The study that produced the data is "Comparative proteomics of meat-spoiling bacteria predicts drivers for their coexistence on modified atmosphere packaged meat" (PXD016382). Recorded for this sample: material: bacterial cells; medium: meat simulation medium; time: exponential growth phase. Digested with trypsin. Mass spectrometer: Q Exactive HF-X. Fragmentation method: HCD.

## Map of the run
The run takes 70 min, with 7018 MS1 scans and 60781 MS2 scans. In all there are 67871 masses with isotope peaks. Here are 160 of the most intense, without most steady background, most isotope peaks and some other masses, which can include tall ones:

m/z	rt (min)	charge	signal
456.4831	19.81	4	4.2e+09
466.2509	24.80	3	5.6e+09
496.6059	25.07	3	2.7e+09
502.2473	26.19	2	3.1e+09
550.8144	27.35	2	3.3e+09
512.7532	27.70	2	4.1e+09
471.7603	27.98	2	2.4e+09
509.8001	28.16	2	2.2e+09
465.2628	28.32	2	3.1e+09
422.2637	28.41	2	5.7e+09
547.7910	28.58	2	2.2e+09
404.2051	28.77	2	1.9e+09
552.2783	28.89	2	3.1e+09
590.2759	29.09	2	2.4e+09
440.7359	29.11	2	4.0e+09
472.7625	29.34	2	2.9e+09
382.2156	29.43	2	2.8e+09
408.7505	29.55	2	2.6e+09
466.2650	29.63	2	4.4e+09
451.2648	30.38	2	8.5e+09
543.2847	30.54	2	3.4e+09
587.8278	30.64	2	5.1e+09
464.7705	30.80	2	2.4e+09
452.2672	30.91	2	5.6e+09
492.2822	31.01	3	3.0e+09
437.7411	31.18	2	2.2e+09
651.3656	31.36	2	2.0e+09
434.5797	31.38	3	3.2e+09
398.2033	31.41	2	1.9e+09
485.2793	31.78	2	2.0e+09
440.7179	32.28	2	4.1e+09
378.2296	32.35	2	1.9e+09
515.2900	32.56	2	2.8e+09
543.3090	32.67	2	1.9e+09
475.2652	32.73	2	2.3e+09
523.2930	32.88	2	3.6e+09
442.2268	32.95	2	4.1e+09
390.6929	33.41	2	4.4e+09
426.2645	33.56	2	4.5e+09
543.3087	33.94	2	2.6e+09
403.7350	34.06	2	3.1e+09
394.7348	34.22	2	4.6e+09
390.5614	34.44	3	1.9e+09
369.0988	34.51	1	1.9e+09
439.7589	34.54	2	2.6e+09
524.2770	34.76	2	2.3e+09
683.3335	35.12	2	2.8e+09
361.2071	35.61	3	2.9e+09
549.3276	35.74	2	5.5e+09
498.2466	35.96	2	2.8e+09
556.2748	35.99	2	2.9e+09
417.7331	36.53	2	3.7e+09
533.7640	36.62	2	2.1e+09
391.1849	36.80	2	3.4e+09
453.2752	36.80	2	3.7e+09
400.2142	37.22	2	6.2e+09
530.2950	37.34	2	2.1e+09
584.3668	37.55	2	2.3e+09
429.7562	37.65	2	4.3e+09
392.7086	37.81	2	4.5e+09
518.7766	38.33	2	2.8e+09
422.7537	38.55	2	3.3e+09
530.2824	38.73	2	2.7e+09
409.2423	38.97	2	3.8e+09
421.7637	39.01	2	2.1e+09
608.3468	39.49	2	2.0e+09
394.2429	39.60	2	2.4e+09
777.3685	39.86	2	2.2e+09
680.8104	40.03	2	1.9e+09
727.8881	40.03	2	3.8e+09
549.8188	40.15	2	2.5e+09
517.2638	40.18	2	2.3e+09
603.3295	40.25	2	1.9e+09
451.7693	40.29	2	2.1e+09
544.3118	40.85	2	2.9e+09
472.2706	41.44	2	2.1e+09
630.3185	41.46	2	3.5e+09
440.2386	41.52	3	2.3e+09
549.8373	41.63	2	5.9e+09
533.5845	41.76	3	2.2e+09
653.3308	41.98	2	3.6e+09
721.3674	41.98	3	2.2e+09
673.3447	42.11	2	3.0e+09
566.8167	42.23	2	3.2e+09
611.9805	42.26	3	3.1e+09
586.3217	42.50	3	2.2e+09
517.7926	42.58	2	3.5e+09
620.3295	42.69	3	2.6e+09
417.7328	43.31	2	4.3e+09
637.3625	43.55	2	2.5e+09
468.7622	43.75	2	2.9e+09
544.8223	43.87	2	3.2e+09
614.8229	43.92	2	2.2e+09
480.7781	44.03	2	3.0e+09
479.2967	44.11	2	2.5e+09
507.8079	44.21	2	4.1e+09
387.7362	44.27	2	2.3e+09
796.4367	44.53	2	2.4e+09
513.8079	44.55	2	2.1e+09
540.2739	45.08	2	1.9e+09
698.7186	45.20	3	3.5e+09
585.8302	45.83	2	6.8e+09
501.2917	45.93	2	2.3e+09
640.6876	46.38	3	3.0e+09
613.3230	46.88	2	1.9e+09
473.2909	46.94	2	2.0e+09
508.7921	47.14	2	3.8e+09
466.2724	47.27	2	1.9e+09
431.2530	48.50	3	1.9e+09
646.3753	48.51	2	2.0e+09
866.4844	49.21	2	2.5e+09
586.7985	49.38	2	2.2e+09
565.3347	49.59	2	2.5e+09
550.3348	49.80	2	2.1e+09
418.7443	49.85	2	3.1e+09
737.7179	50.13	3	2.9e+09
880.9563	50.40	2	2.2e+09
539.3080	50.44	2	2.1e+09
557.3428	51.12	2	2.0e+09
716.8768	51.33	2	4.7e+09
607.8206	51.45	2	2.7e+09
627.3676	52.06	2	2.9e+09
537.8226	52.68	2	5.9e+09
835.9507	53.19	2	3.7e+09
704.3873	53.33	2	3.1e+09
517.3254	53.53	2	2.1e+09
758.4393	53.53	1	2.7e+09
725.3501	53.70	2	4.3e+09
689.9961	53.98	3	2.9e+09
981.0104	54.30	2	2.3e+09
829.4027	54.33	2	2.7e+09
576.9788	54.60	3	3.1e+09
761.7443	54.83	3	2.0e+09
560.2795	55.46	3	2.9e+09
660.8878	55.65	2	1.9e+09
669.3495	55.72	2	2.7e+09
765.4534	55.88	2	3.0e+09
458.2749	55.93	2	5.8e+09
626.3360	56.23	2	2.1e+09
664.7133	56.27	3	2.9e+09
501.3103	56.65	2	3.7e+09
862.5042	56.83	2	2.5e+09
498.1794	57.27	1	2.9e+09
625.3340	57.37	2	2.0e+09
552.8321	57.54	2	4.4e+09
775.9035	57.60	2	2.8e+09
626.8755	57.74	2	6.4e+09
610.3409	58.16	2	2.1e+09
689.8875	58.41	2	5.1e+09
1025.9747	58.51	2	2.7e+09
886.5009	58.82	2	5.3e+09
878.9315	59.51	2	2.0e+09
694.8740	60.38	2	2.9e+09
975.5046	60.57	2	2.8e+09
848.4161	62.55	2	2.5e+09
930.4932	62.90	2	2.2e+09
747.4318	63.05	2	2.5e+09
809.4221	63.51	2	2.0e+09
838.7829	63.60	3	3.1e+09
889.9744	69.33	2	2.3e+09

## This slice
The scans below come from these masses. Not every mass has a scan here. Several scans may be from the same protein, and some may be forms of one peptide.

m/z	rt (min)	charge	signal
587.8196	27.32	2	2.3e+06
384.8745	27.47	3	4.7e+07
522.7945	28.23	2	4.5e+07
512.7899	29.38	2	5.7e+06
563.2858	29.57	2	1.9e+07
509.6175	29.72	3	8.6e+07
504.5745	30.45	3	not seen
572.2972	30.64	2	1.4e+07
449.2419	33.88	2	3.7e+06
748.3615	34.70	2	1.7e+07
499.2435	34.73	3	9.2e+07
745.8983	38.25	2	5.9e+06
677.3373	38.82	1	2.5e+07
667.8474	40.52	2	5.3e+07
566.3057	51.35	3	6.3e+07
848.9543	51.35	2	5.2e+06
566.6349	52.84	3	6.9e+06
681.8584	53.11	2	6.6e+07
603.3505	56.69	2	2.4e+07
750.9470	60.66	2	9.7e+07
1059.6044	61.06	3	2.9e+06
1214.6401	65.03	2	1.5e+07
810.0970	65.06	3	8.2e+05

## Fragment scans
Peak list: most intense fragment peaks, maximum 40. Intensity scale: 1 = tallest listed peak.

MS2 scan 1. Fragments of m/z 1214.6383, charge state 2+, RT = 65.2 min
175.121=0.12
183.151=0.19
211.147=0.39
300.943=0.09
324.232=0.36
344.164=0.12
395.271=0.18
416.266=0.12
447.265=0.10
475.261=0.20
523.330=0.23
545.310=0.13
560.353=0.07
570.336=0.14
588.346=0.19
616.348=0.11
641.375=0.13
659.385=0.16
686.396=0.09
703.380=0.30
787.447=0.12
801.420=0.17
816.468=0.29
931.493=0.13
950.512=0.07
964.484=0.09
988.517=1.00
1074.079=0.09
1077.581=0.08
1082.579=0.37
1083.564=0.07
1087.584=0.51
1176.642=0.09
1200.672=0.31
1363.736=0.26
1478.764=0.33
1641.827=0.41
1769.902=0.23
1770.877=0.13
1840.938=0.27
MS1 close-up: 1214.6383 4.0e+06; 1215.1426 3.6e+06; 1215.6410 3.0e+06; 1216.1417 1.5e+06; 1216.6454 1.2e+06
First choice: YTPLLAQYDYLVGDISAEQLR
Probability correct: 99%
Peak assignments:
988.52 y9
1087.58 y10
1641.83 y14
211.15 int(PL)
1082.58 y19^2+
324.23 int(PLL)
1478.76 y13
1200.67 y11
703.38 y6
816.47 y7
1840.94 y16
1363.74 y12
523.33 int(PLLAQ)
1769.90 y15
475.26 b4
588.35 b5
183.15 int(PL-28)
395.27 int(PLLA)
659.39 b6
570.34 b5-18
641.38 b6-18
931.49 y8
545.31 y4
344.16 b3-18
787.45 b7
416.27 y3
175.12 y1
616.35 y5
447.27 a4
686.40 int(PLLAQY)
950.51 b8
560.35 a5

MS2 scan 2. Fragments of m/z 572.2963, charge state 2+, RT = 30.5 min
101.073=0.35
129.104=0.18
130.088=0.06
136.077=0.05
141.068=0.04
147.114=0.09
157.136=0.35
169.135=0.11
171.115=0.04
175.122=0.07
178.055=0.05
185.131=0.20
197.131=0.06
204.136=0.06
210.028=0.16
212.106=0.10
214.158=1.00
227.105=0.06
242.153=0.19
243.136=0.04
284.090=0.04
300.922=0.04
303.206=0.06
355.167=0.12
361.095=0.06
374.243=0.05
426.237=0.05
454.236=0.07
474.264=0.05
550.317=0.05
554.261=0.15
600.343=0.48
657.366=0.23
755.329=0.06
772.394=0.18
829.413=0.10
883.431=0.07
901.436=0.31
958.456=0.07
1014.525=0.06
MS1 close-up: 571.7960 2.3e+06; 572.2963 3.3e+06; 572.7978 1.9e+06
First choice: QLEQEDRPK selected as M+1
Probability correct: 45%
Other possibilities: Q[Deamidated]LEQEDRPK - 25%; GHM[Oxidation]RGEAKGGK - 15%; something else - 15%
Peak assignments for the leading candidate:
214.16 a2
101.07 a1
901.44 y7
242.15 b2
129.10 y1-18
772.39 y6
147.11 y1
883.43 y7-18
1014.53 y8
130.09 y1-17
243.14 int(LE)

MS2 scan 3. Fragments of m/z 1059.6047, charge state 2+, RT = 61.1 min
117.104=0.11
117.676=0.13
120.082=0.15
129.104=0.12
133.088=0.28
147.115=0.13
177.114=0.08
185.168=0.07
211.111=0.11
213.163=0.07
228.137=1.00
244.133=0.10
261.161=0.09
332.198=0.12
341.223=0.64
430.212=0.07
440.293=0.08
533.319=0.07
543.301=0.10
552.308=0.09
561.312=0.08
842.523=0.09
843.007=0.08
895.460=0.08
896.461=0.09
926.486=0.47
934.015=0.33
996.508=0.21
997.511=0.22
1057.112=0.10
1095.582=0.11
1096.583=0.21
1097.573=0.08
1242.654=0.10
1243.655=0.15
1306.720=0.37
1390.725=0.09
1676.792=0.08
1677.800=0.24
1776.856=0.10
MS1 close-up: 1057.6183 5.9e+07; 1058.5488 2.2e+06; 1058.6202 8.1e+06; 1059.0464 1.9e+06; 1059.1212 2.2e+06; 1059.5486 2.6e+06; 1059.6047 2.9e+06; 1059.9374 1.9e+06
First choice: none found

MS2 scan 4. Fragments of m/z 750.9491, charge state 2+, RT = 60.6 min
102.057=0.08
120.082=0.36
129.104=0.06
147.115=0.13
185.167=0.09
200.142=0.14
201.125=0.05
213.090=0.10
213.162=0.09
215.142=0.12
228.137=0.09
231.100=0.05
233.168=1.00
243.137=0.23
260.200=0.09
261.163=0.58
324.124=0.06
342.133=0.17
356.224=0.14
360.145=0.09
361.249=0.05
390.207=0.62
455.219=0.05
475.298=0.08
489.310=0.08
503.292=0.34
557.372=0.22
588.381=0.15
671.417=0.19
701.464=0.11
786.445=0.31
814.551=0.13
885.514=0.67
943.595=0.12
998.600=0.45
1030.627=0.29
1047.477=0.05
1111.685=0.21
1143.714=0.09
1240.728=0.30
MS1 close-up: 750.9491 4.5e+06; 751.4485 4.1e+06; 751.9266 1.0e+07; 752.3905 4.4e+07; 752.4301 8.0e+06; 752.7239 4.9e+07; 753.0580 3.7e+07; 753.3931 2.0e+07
First choice: FIELIVDNPSLLK
Probability correct: 99%
Peak assignments:
233.17 a2
885.51 y8
390.21 b3
261.16 b2
998.60 y9
120.08 immonium F
503.29 b4
786.45 y7
1240.73 y11
243.14 int(IE)
557.37 y5
1111.69 y10
671.42 y6
356.22 int(IEL)
147.12 y1
215.14 int(IE-28)
260.20 y2
213.16 int(IV)
185.17 int(IV-28)
102.06 immonium E
475.30 a4
129.10 y1-18
201.13 int(SL)

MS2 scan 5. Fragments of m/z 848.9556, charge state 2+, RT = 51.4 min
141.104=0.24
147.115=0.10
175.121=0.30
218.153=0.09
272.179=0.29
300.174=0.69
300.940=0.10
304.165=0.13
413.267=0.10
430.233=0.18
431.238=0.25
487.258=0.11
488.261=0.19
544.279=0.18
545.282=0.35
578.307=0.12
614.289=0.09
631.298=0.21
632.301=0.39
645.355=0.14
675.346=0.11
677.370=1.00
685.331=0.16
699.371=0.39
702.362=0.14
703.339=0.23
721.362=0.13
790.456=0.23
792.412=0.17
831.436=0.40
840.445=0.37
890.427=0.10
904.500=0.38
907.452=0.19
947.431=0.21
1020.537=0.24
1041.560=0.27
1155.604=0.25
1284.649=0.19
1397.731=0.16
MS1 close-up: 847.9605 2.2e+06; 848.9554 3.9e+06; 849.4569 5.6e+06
First choice: LWLENHNIPYIER
Probability correct: 99%
Peak assignments:
677.37 y5
300.17 b2
699.37 y11^2+
904.50 y7
840.45 precursor-17^2+
175.12 y1
272.18 a2
1041.56 y8
1155.60 y9
1020.54 b8
790.46 y6
907.45 b7
1284.65 y10
792.41 y12^2+
1397.73 y11
304.17 y2
578.31 y9^2+
890.43 b7-17

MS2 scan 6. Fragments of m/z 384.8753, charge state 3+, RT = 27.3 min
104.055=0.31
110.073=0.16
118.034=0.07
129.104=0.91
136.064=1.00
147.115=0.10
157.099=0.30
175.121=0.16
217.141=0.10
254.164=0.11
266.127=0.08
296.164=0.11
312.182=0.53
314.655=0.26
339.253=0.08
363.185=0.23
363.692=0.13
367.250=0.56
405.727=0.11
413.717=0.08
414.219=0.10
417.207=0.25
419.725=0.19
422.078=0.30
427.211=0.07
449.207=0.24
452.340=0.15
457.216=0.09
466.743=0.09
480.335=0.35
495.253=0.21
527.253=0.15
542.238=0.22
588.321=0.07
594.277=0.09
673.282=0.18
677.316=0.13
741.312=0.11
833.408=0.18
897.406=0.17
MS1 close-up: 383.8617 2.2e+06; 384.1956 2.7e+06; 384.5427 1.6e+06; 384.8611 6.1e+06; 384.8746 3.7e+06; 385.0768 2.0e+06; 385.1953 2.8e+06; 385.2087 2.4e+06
First choice: RPIIMDDHR
Probability correct: 99%
Peak assignments:
367.25 b3
312.18 y2
480.34 b4
104.06 immonium M
542.24 y4
673.28 y5
110.07 immonium H
175.12 y1
452.34 a4
254.16 b2
339.25 a3
427.21 y3
Looks chimeric with: VGVGVM[Oxidation]HYM[Oxidation]K/3 at m/z 384.86, with y1 147.12, b2 157.10, y3 457.22, y4 594.28, y5 741.31, y7 897.41

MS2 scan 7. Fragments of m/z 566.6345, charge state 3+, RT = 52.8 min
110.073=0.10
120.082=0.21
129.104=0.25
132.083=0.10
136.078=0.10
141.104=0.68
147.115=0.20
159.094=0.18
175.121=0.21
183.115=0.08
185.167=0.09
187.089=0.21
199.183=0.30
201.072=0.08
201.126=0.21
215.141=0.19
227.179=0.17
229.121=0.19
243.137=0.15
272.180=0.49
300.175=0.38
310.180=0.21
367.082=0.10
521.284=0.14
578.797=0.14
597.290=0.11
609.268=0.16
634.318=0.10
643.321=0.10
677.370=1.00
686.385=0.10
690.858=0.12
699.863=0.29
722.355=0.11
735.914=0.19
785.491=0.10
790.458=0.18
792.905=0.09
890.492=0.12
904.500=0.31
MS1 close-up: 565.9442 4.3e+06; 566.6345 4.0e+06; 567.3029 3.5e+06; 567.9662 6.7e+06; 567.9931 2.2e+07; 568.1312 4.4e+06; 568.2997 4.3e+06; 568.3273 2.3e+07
Compared with scan 5, this peptide measures about 0.99 Da heavier. Recurring here: scan 5's b2, y1, y5, y6 and y7. Moved by the same mass, divided by the ion's charge: scan 5's y9^2+ to 578.80, y11^2+ to 699.86, y12^2+ to 792.91.
First choice: LWLEN[Deamidated]HNIPYIER
Probability correct: 99%
Peak assignments:
677.37 y5
272.18 a2
300.18 b2
904.50 y7
699.86 y11^2+
175.12 y1
215.14 int(LE-28)
159.09 immonium W
790.46 y6
243.14 int(LE)
578.80 y9^2+
521.28 y8^2+
690.86 y11-18^2+
634.32 y10-18^2+
110.07 immonium H
643.32 y10^2+
136.08 immonium Y
792.91 y12^2+

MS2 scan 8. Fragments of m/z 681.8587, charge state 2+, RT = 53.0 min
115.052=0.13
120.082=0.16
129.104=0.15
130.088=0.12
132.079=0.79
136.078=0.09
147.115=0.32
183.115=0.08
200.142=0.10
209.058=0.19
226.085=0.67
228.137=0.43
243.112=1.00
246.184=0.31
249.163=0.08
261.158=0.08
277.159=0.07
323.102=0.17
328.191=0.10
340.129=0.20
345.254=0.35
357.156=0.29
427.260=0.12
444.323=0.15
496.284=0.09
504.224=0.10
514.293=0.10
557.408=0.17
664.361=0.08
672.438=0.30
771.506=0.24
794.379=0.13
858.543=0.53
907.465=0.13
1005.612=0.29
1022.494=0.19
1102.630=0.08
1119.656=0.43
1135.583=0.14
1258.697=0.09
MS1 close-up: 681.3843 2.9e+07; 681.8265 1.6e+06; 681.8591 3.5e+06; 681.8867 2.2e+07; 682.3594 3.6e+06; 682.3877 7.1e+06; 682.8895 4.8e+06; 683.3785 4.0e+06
First choice: LNLDLDSMSINK
Probability correct: 99%
Peak assignments:
228.14 b2
147.12 y1
1022.49 y9
129.10 y1-18
1135.58 y10
794.38 y7
907.47 y8
130.09 y1-17
200.14 a2
261.16 y2
Looks chimeric with: NQNFSVDLVVVK/2 at m/z 681.38, with b2 243.11, y2 246.18, y3 345.25, b3 357.16, y4 444.32, b4 504.22, y5 557.41, y6 672.44, y7 771.51, y8 858.54, y9 1005.61, y10 1119.66

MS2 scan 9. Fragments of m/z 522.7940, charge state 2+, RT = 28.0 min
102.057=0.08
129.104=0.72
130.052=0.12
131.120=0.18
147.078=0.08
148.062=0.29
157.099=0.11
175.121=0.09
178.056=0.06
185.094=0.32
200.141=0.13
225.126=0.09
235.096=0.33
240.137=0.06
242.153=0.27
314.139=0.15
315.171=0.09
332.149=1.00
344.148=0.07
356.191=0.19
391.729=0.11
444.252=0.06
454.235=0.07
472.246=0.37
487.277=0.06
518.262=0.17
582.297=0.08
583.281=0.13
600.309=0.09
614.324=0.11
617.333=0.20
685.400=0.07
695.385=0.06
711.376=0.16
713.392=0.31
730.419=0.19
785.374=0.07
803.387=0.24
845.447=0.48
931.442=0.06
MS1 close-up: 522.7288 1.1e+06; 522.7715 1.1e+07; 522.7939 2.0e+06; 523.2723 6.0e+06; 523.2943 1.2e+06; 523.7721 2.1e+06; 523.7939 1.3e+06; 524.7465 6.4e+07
First choice: AKDLVVERD
Probability correct: 99%
Peak assignments:
845.45 y7
713.39 y6-17
617.33 y5
730.42 y6
518.26 y4
200.14 b2
600.31 y5-17
315.17 b3
102.06 immonium E
487.28 y8^2+

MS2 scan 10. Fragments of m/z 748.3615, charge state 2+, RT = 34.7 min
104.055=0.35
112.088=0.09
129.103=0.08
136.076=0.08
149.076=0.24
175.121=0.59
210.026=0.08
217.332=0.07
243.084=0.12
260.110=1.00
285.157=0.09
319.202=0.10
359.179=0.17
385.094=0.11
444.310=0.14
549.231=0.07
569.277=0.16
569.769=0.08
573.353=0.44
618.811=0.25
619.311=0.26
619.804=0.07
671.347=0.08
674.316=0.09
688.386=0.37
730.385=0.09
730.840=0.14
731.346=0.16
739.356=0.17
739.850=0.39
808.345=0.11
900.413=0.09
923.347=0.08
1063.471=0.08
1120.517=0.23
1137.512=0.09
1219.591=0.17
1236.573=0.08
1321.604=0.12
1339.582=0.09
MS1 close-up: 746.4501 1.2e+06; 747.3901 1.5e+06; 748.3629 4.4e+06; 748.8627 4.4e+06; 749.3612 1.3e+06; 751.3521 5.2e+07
First choice: MQVGYNDDEIRR
Probability correct: 99%
Peak assignments:
260.11 b2
175.12 y1
573.35 y4
739.85 precursor-17^2+
688.39 y5
104.06 immonium M
619.31 y10^2+ isotope
618.81 y10^2+
1120.52 y9-17
739.36 precursor-18^2+
1219.59 y10-17
359.18 b3
569.28 y9^2+
444.31 y3
243.08 b2-17
1321.60 b11
808.35 b7
674.32 y11-17^2+
285.16 int(QVG)
112.09 immonium R-17
136.08 immonium Y
671.35 y5-17

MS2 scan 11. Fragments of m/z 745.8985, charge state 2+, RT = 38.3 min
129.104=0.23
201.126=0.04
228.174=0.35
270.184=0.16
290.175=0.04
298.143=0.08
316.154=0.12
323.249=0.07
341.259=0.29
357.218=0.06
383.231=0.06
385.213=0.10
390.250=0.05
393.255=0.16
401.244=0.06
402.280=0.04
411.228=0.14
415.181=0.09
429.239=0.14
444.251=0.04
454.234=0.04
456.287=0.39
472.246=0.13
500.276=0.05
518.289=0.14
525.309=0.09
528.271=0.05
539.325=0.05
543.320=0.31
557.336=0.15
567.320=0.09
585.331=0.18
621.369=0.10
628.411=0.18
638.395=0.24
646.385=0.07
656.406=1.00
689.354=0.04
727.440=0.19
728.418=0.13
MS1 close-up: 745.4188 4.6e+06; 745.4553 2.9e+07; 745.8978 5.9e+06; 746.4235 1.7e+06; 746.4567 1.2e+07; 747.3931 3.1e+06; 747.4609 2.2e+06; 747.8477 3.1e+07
First choice: LTEDGTEELISKR
Probability correct: 60%
Other possibilities: something else - 40%
Peak assignments:
727.44 y6-18
429.24 y7-17^2+
728.42 y6-17
390.25 y3
689.35 y12^2+

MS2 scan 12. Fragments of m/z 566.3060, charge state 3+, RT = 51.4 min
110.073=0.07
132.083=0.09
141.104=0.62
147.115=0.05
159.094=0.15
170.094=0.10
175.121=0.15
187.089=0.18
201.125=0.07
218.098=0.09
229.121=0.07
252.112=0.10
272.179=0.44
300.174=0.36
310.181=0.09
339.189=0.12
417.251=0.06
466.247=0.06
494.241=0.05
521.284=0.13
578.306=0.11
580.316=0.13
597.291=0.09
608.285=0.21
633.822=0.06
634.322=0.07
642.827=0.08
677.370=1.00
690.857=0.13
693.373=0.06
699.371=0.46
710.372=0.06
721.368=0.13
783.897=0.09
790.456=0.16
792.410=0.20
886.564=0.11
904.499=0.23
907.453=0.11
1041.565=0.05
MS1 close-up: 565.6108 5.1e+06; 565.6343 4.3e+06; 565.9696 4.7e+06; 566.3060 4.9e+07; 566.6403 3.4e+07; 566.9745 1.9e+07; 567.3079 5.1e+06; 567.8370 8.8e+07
The same neutral mass as scan 5, in a different charge state and at about the same time. Shared peaks include scan 5's y1, y5, y6, y7, y8, y9^2+, y11^2+ and y12^2+.
First choice: LWLENHNIPYIER
Probability correct: 99%
Peak assignments:
677.37 y5
699.37 y11^2+
272.18 a2
300.17 b2
904.50 y7
792.41 y12^2+
790.46 y6
175.12 y1
159.09 immonium W
580.32 y4
521.28 y8^2+
690.86 y11-17^2+
339.19 y5^2+
578.31 y9^2+
907.45 b7
252.11 int(NH)
783.90 y12-17^2+
642.83 y10^2+
110.07 immonium H
634.32 y10-18^2+ isotope
417.25 y3
633.82 y10-18^2+
1041.57 y8
494.24 int(LENH)

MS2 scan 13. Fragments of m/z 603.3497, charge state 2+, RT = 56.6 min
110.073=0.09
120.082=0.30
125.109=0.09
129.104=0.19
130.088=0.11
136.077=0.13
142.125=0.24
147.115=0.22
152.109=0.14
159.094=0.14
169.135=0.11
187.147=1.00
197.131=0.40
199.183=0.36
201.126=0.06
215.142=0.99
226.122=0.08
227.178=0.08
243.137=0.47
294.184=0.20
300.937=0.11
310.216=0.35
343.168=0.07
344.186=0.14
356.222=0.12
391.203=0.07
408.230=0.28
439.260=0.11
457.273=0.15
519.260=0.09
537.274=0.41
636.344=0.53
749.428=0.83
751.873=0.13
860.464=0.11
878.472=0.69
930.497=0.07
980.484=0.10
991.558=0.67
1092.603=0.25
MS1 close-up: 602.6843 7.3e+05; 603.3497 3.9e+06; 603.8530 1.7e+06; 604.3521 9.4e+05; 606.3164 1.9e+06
First choice: LTLELVENFK
Probability correct: 99%
Peak assignments:
187.15 a2
215.14 b2
749.43 y6
878.47 y7
991.56 y8
636.34 y5
243.14 int(LE)
537.27 y4
197.13 b2-18
310.22 b3-18
120.08 immonium F
408.23 y3
1092.60 y9
147.12 y1
294.18 y2
129.10 y1-18
457.27 b4
344.19 int(TLE)
356.22 int(LEL)
860.46 y7-18
130.09 y1-17
439.26 b4-18
519.26 y4-18
343.17 int(VEN)
391.20 y3-17

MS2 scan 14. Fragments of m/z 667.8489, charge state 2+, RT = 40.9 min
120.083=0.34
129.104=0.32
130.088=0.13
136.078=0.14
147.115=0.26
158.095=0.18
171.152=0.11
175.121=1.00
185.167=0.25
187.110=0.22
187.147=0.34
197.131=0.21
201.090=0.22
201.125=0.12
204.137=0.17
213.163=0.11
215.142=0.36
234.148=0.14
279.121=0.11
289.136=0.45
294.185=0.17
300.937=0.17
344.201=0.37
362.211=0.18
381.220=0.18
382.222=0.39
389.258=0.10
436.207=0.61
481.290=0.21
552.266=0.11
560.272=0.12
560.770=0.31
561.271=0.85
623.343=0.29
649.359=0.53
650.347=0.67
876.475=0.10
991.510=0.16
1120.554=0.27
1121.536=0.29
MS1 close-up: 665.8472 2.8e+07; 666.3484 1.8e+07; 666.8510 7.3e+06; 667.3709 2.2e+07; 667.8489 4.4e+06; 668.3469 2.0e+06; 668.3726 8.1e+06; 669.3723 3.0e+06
First choice: LTEDGTEELISK
Probability correct: 90%
Peak assignments:
215.14 b2
187.15 a2
129.10 y1-18
1120.55 y10
147.12 y1
197.13 b2-18
991.51 y9
234.15 y2
130.09 y1-17
552.27 y10-17^2+
876.48 y8

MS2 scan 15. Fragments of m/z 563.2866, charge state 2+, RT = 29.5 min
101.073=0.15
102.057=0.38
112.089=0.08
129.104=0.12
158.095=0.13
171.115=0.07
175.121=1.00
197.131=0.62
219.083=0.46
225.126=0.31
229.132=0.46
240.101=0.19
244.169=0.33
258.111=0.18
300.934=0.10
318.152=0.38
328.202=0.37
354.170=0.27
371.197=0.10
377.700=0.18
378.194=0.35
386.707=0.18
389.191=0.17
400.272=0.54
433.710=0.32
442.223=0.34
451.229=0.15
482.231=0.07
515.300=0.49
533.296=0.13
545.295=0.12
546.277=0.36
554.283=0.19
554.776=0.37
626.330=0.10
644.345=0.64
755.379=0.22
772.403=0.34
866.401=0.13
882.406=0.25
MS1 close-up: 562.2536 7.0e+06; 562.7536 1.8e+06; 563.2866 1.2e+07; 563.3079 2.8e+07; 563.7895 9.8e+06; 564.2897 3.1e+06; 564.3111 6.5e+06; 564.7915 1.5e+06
First choice: [Gln->pyro-Glu]-QLEQEDRPK
Probability correct: 99%
Peak assignments:
644.35 y5
197.13 a2
400.27 y3
515.30 y4
102.06 immonium E
554.78 precursor-17^2+
378.19 y6-17^2+
442.22 y7-18^2+
772.40 y6
244.17 y2
225.13 b2
354.17 b3
882.41 b7
755.38 y6-17
554.28 precursor-18^2+
240.10 int(EQ-18)
258.11 int(EQ)
386.71 y6^2+
377.70 y6-18^2+
101.07 immonium Q
451.23 y7^2+
129.10 y1-18
371.20 int(LEQ)
626.33 y5-18
112.09 immonium R-17
482.23 b4

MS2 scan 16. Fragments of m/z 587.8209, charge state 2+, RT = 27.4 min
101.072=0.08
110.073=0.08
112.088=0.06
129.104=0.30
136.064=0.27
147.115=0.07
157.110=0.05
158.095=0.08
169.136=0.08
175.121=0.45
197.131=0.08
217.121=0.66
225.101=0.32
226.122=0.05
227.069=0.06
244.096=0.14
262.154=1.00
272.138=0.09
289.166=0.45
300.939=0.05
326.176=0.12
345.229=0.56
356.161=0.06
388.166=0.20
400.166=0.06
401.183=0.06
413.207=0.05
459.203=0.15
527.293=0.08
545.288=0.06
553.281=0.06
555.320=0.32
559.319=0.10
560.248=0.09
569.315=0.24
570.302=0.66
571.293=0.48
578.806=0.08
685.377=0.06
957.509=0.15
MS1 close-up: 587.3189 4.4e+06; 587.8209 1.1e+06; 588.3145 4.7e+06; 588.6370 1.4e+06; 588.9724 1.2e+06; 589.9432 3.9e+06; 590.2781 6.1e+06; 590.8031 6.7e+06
First choice: KDFYLYIGR
Probability correct: 40%
Other possibilities: something else - 60%
Peak assignments:
345.23 y3
175.12 y1
578.81 precursor-18^2+
158.10 y1-17
112.09 immonium R-17
157.11 y1-18
226.12 b2-18

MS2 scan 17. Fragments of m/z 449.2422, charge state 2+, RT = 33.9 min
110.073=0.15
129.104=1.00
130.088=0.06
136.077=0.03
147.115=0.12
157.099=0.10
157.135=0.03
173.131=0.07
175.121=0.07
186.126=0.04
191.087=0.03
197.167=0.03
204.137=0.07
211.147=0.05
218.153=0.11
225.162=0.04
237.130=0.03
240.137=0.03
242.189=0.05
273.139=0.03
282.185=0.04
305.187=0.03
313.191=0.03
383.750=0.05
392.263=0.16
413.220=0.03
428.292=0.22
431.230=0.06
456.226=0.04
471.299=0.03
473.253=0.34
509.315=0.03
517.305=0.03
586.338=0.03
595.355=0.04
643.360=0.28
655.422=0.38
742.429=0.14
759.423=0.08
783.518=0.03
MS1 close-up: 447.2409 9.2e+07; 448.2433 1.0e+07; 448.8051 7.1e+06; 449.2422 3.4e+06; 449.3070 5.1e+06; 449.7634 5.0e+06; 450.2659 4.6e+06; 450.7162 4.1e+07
First choice: no reliable match

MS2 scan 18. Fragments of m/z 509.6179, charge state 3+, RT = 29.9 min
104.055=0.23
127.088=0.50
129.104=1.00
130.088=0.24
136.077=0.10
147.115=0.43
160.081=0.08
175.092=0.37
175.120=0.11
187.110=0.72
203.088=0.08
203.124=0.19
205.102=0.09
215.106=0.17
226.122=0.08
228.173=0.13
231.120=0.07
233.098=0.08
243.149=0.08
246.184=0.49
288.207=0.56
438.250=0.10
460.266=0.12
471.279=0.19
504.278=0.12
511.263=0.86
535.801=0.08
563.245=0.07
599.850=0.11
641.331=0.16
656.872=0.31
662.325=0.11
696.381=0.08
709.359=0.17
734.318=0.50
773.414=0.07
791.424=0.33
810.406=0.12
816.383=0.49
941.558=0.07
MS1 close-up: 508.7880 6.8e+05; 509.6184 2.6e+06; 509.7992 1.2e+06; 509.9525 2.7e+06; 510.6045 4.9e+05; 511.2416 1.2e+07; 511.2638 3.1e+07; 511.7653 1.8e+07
First choice: DVNKEPLRAEEVK
Probability correct: 99%
Peak assignments:
129.10 y1-18
187.11 a2
246.18 y2
147.12 y1
656.87 y11^2+
130.09 y1-17
471.28 y8^2+
215.11 b2
641.33 b11^2+
228.17 y2-18
504.28 y4
599.85 y10^2+
438.25 y11^3+
696.38 int(PLRAEE)
535.80 y9^2+
941.56 y8

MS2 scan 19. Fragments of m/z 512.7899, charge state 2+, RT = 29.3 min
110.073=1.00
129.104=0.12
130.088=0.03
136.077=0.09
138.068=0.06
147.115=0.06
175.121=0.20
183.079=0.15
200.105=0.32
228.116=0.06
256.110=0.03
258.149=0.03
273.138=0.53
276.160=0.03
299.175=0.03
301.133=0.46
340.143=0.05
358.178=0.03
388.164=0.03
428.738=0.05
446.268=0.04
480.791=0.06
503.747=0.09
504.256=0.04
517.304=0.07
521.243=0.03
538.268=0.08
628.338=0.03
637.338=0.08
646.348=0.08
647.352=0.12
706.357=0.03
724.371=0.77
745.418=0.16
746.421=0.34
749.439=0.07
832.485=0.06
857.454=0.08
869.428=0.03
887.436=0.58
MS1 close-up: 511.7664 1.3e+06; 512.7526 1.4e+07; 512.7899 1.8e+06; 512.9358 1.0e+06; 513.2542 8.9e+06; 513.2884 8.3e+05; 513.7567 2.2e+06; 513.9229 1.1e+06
First choice: KM[Oxidation]AYQVIR
Probability correct: 90%
Peak assignments:
175.12 y1
136.08 immonium Y
749.44 y6

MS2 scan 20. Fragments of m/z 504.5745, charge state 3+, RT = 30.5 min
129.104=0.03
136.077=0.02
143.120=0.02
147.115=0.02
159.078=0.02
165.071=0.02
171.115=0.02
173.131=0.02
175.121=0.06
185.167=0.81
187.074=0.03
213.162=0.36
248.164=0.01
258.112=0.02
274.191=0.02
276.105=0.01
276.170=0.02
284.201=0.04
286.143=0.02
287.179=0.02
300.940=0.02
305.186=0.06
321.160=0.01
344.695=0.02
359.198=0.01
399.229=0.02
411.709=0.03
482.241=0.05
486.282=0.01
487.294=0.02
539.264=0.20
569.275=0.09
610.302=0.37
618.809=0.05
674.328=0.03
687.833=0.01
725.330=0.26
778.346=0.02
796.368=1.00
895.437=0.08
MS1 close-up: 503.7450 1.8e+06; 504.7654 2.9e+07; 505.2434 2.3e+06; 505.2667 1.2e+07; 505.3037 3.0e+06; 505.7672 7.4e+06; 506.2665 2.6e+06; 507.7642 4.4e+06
Against scan 10, the neutral mass is about 15.99 Da heavier. Shared peaks include scan 10's y1, y9^2+ and y10^2+. Moved by the same mass: scan 10's b2 to 276.11.
First choice: M[Oxidation]QVGYNDDEIRR
Probability correct: 90%
Peak assignments:
610.30 y10-17^2+
569.28 y9^2+
175.12 y1
618.81 y10^2+
674.33 y11-17^2+
344.70 y5^2+
287.18 y4^2+
136.08 immonium Y
276.11 b2

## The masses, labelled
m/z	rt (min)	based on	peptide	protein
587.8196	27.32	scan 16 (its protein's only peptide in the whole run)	KDFYLYIGR (only a guess)	Bacteriocin transport accessory protein (A0A2X0S3K6), if the peptide is right (rests on one peptide)
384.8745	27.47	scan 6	RPIIMDDHR	spx
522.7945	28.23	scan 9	AKDLVVERD	spx
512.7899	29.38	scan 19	KM[Oxidation]AYQVIR	YutD family protein (A0ABS7V3S9)
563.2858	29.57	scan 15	[Gln->pyro-Glu]-QLEQEDRPK	YutD family protein (A0ABS7V3S9)
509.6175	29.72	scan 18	DVNKEPLRAEEVK	spx
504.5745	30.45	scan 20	M[Oxidation]QVGYNDDEIRR	spx
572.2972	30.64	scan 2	QLEQEDRPK selected as M+1 (only a guess)	YutD family protein (A0ABS7V3S9), if the peptide is right
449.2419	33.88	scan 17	unknown	-
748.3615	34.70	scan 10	MQVGYNDDEIRR	spx
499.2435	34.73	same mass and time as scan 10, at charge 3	MQVGYNDDEIRR	spx
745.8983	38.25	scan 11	LTEDGTEELISKR (uncertain)	spx, if the peptide is right
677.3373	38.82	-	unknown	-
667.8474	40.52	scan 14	LTEDGTEELISK	spx
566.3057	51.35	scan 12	LWLENHNIPYIER	spx
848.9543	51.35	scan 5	LWLENHNIPYIER	spx
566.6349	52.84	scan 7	LWLEN[Deamidated]HNIPYIER	spx
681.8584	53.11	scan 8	LNLDLDSMSINK	spx
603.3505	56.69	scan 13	LTLELVENFK	YutD family protein (A0ABS7V3S9)
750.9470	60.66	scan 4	FIELIVDNPSLLK	spx
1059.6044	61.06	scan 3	unknown	-
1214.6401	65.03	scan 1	YTPLLAQYDYLVGDISAEQLR	YutD family protein (A0ABS7V3S9)
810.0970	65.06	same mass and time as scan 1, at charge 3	YTPLLAQYDYLVGDISAEQLR	YutD family protein (A0ABS7V3S9)

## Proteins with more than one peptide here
- Scans 1, 13, 15 and 19: 4 peptides of YutD family protein (KIJ07_06390, A0ABS7V3S9). These scans cover residues 18-25, 35-44, 56-76 and 120-128 of its 176 residues. Scan 2 may belong here too.
- Scans 4, 5, 6, 7, 8, 9, 10, 12, 14, 18 and 20: 8 peptides of Transcriptional regulator Spx (spx, A0AB35G0F7). These scans cover residues 18-43, 48-59, 67-112 and 136-144 of its 144 residues. Scan 11 may belong here too.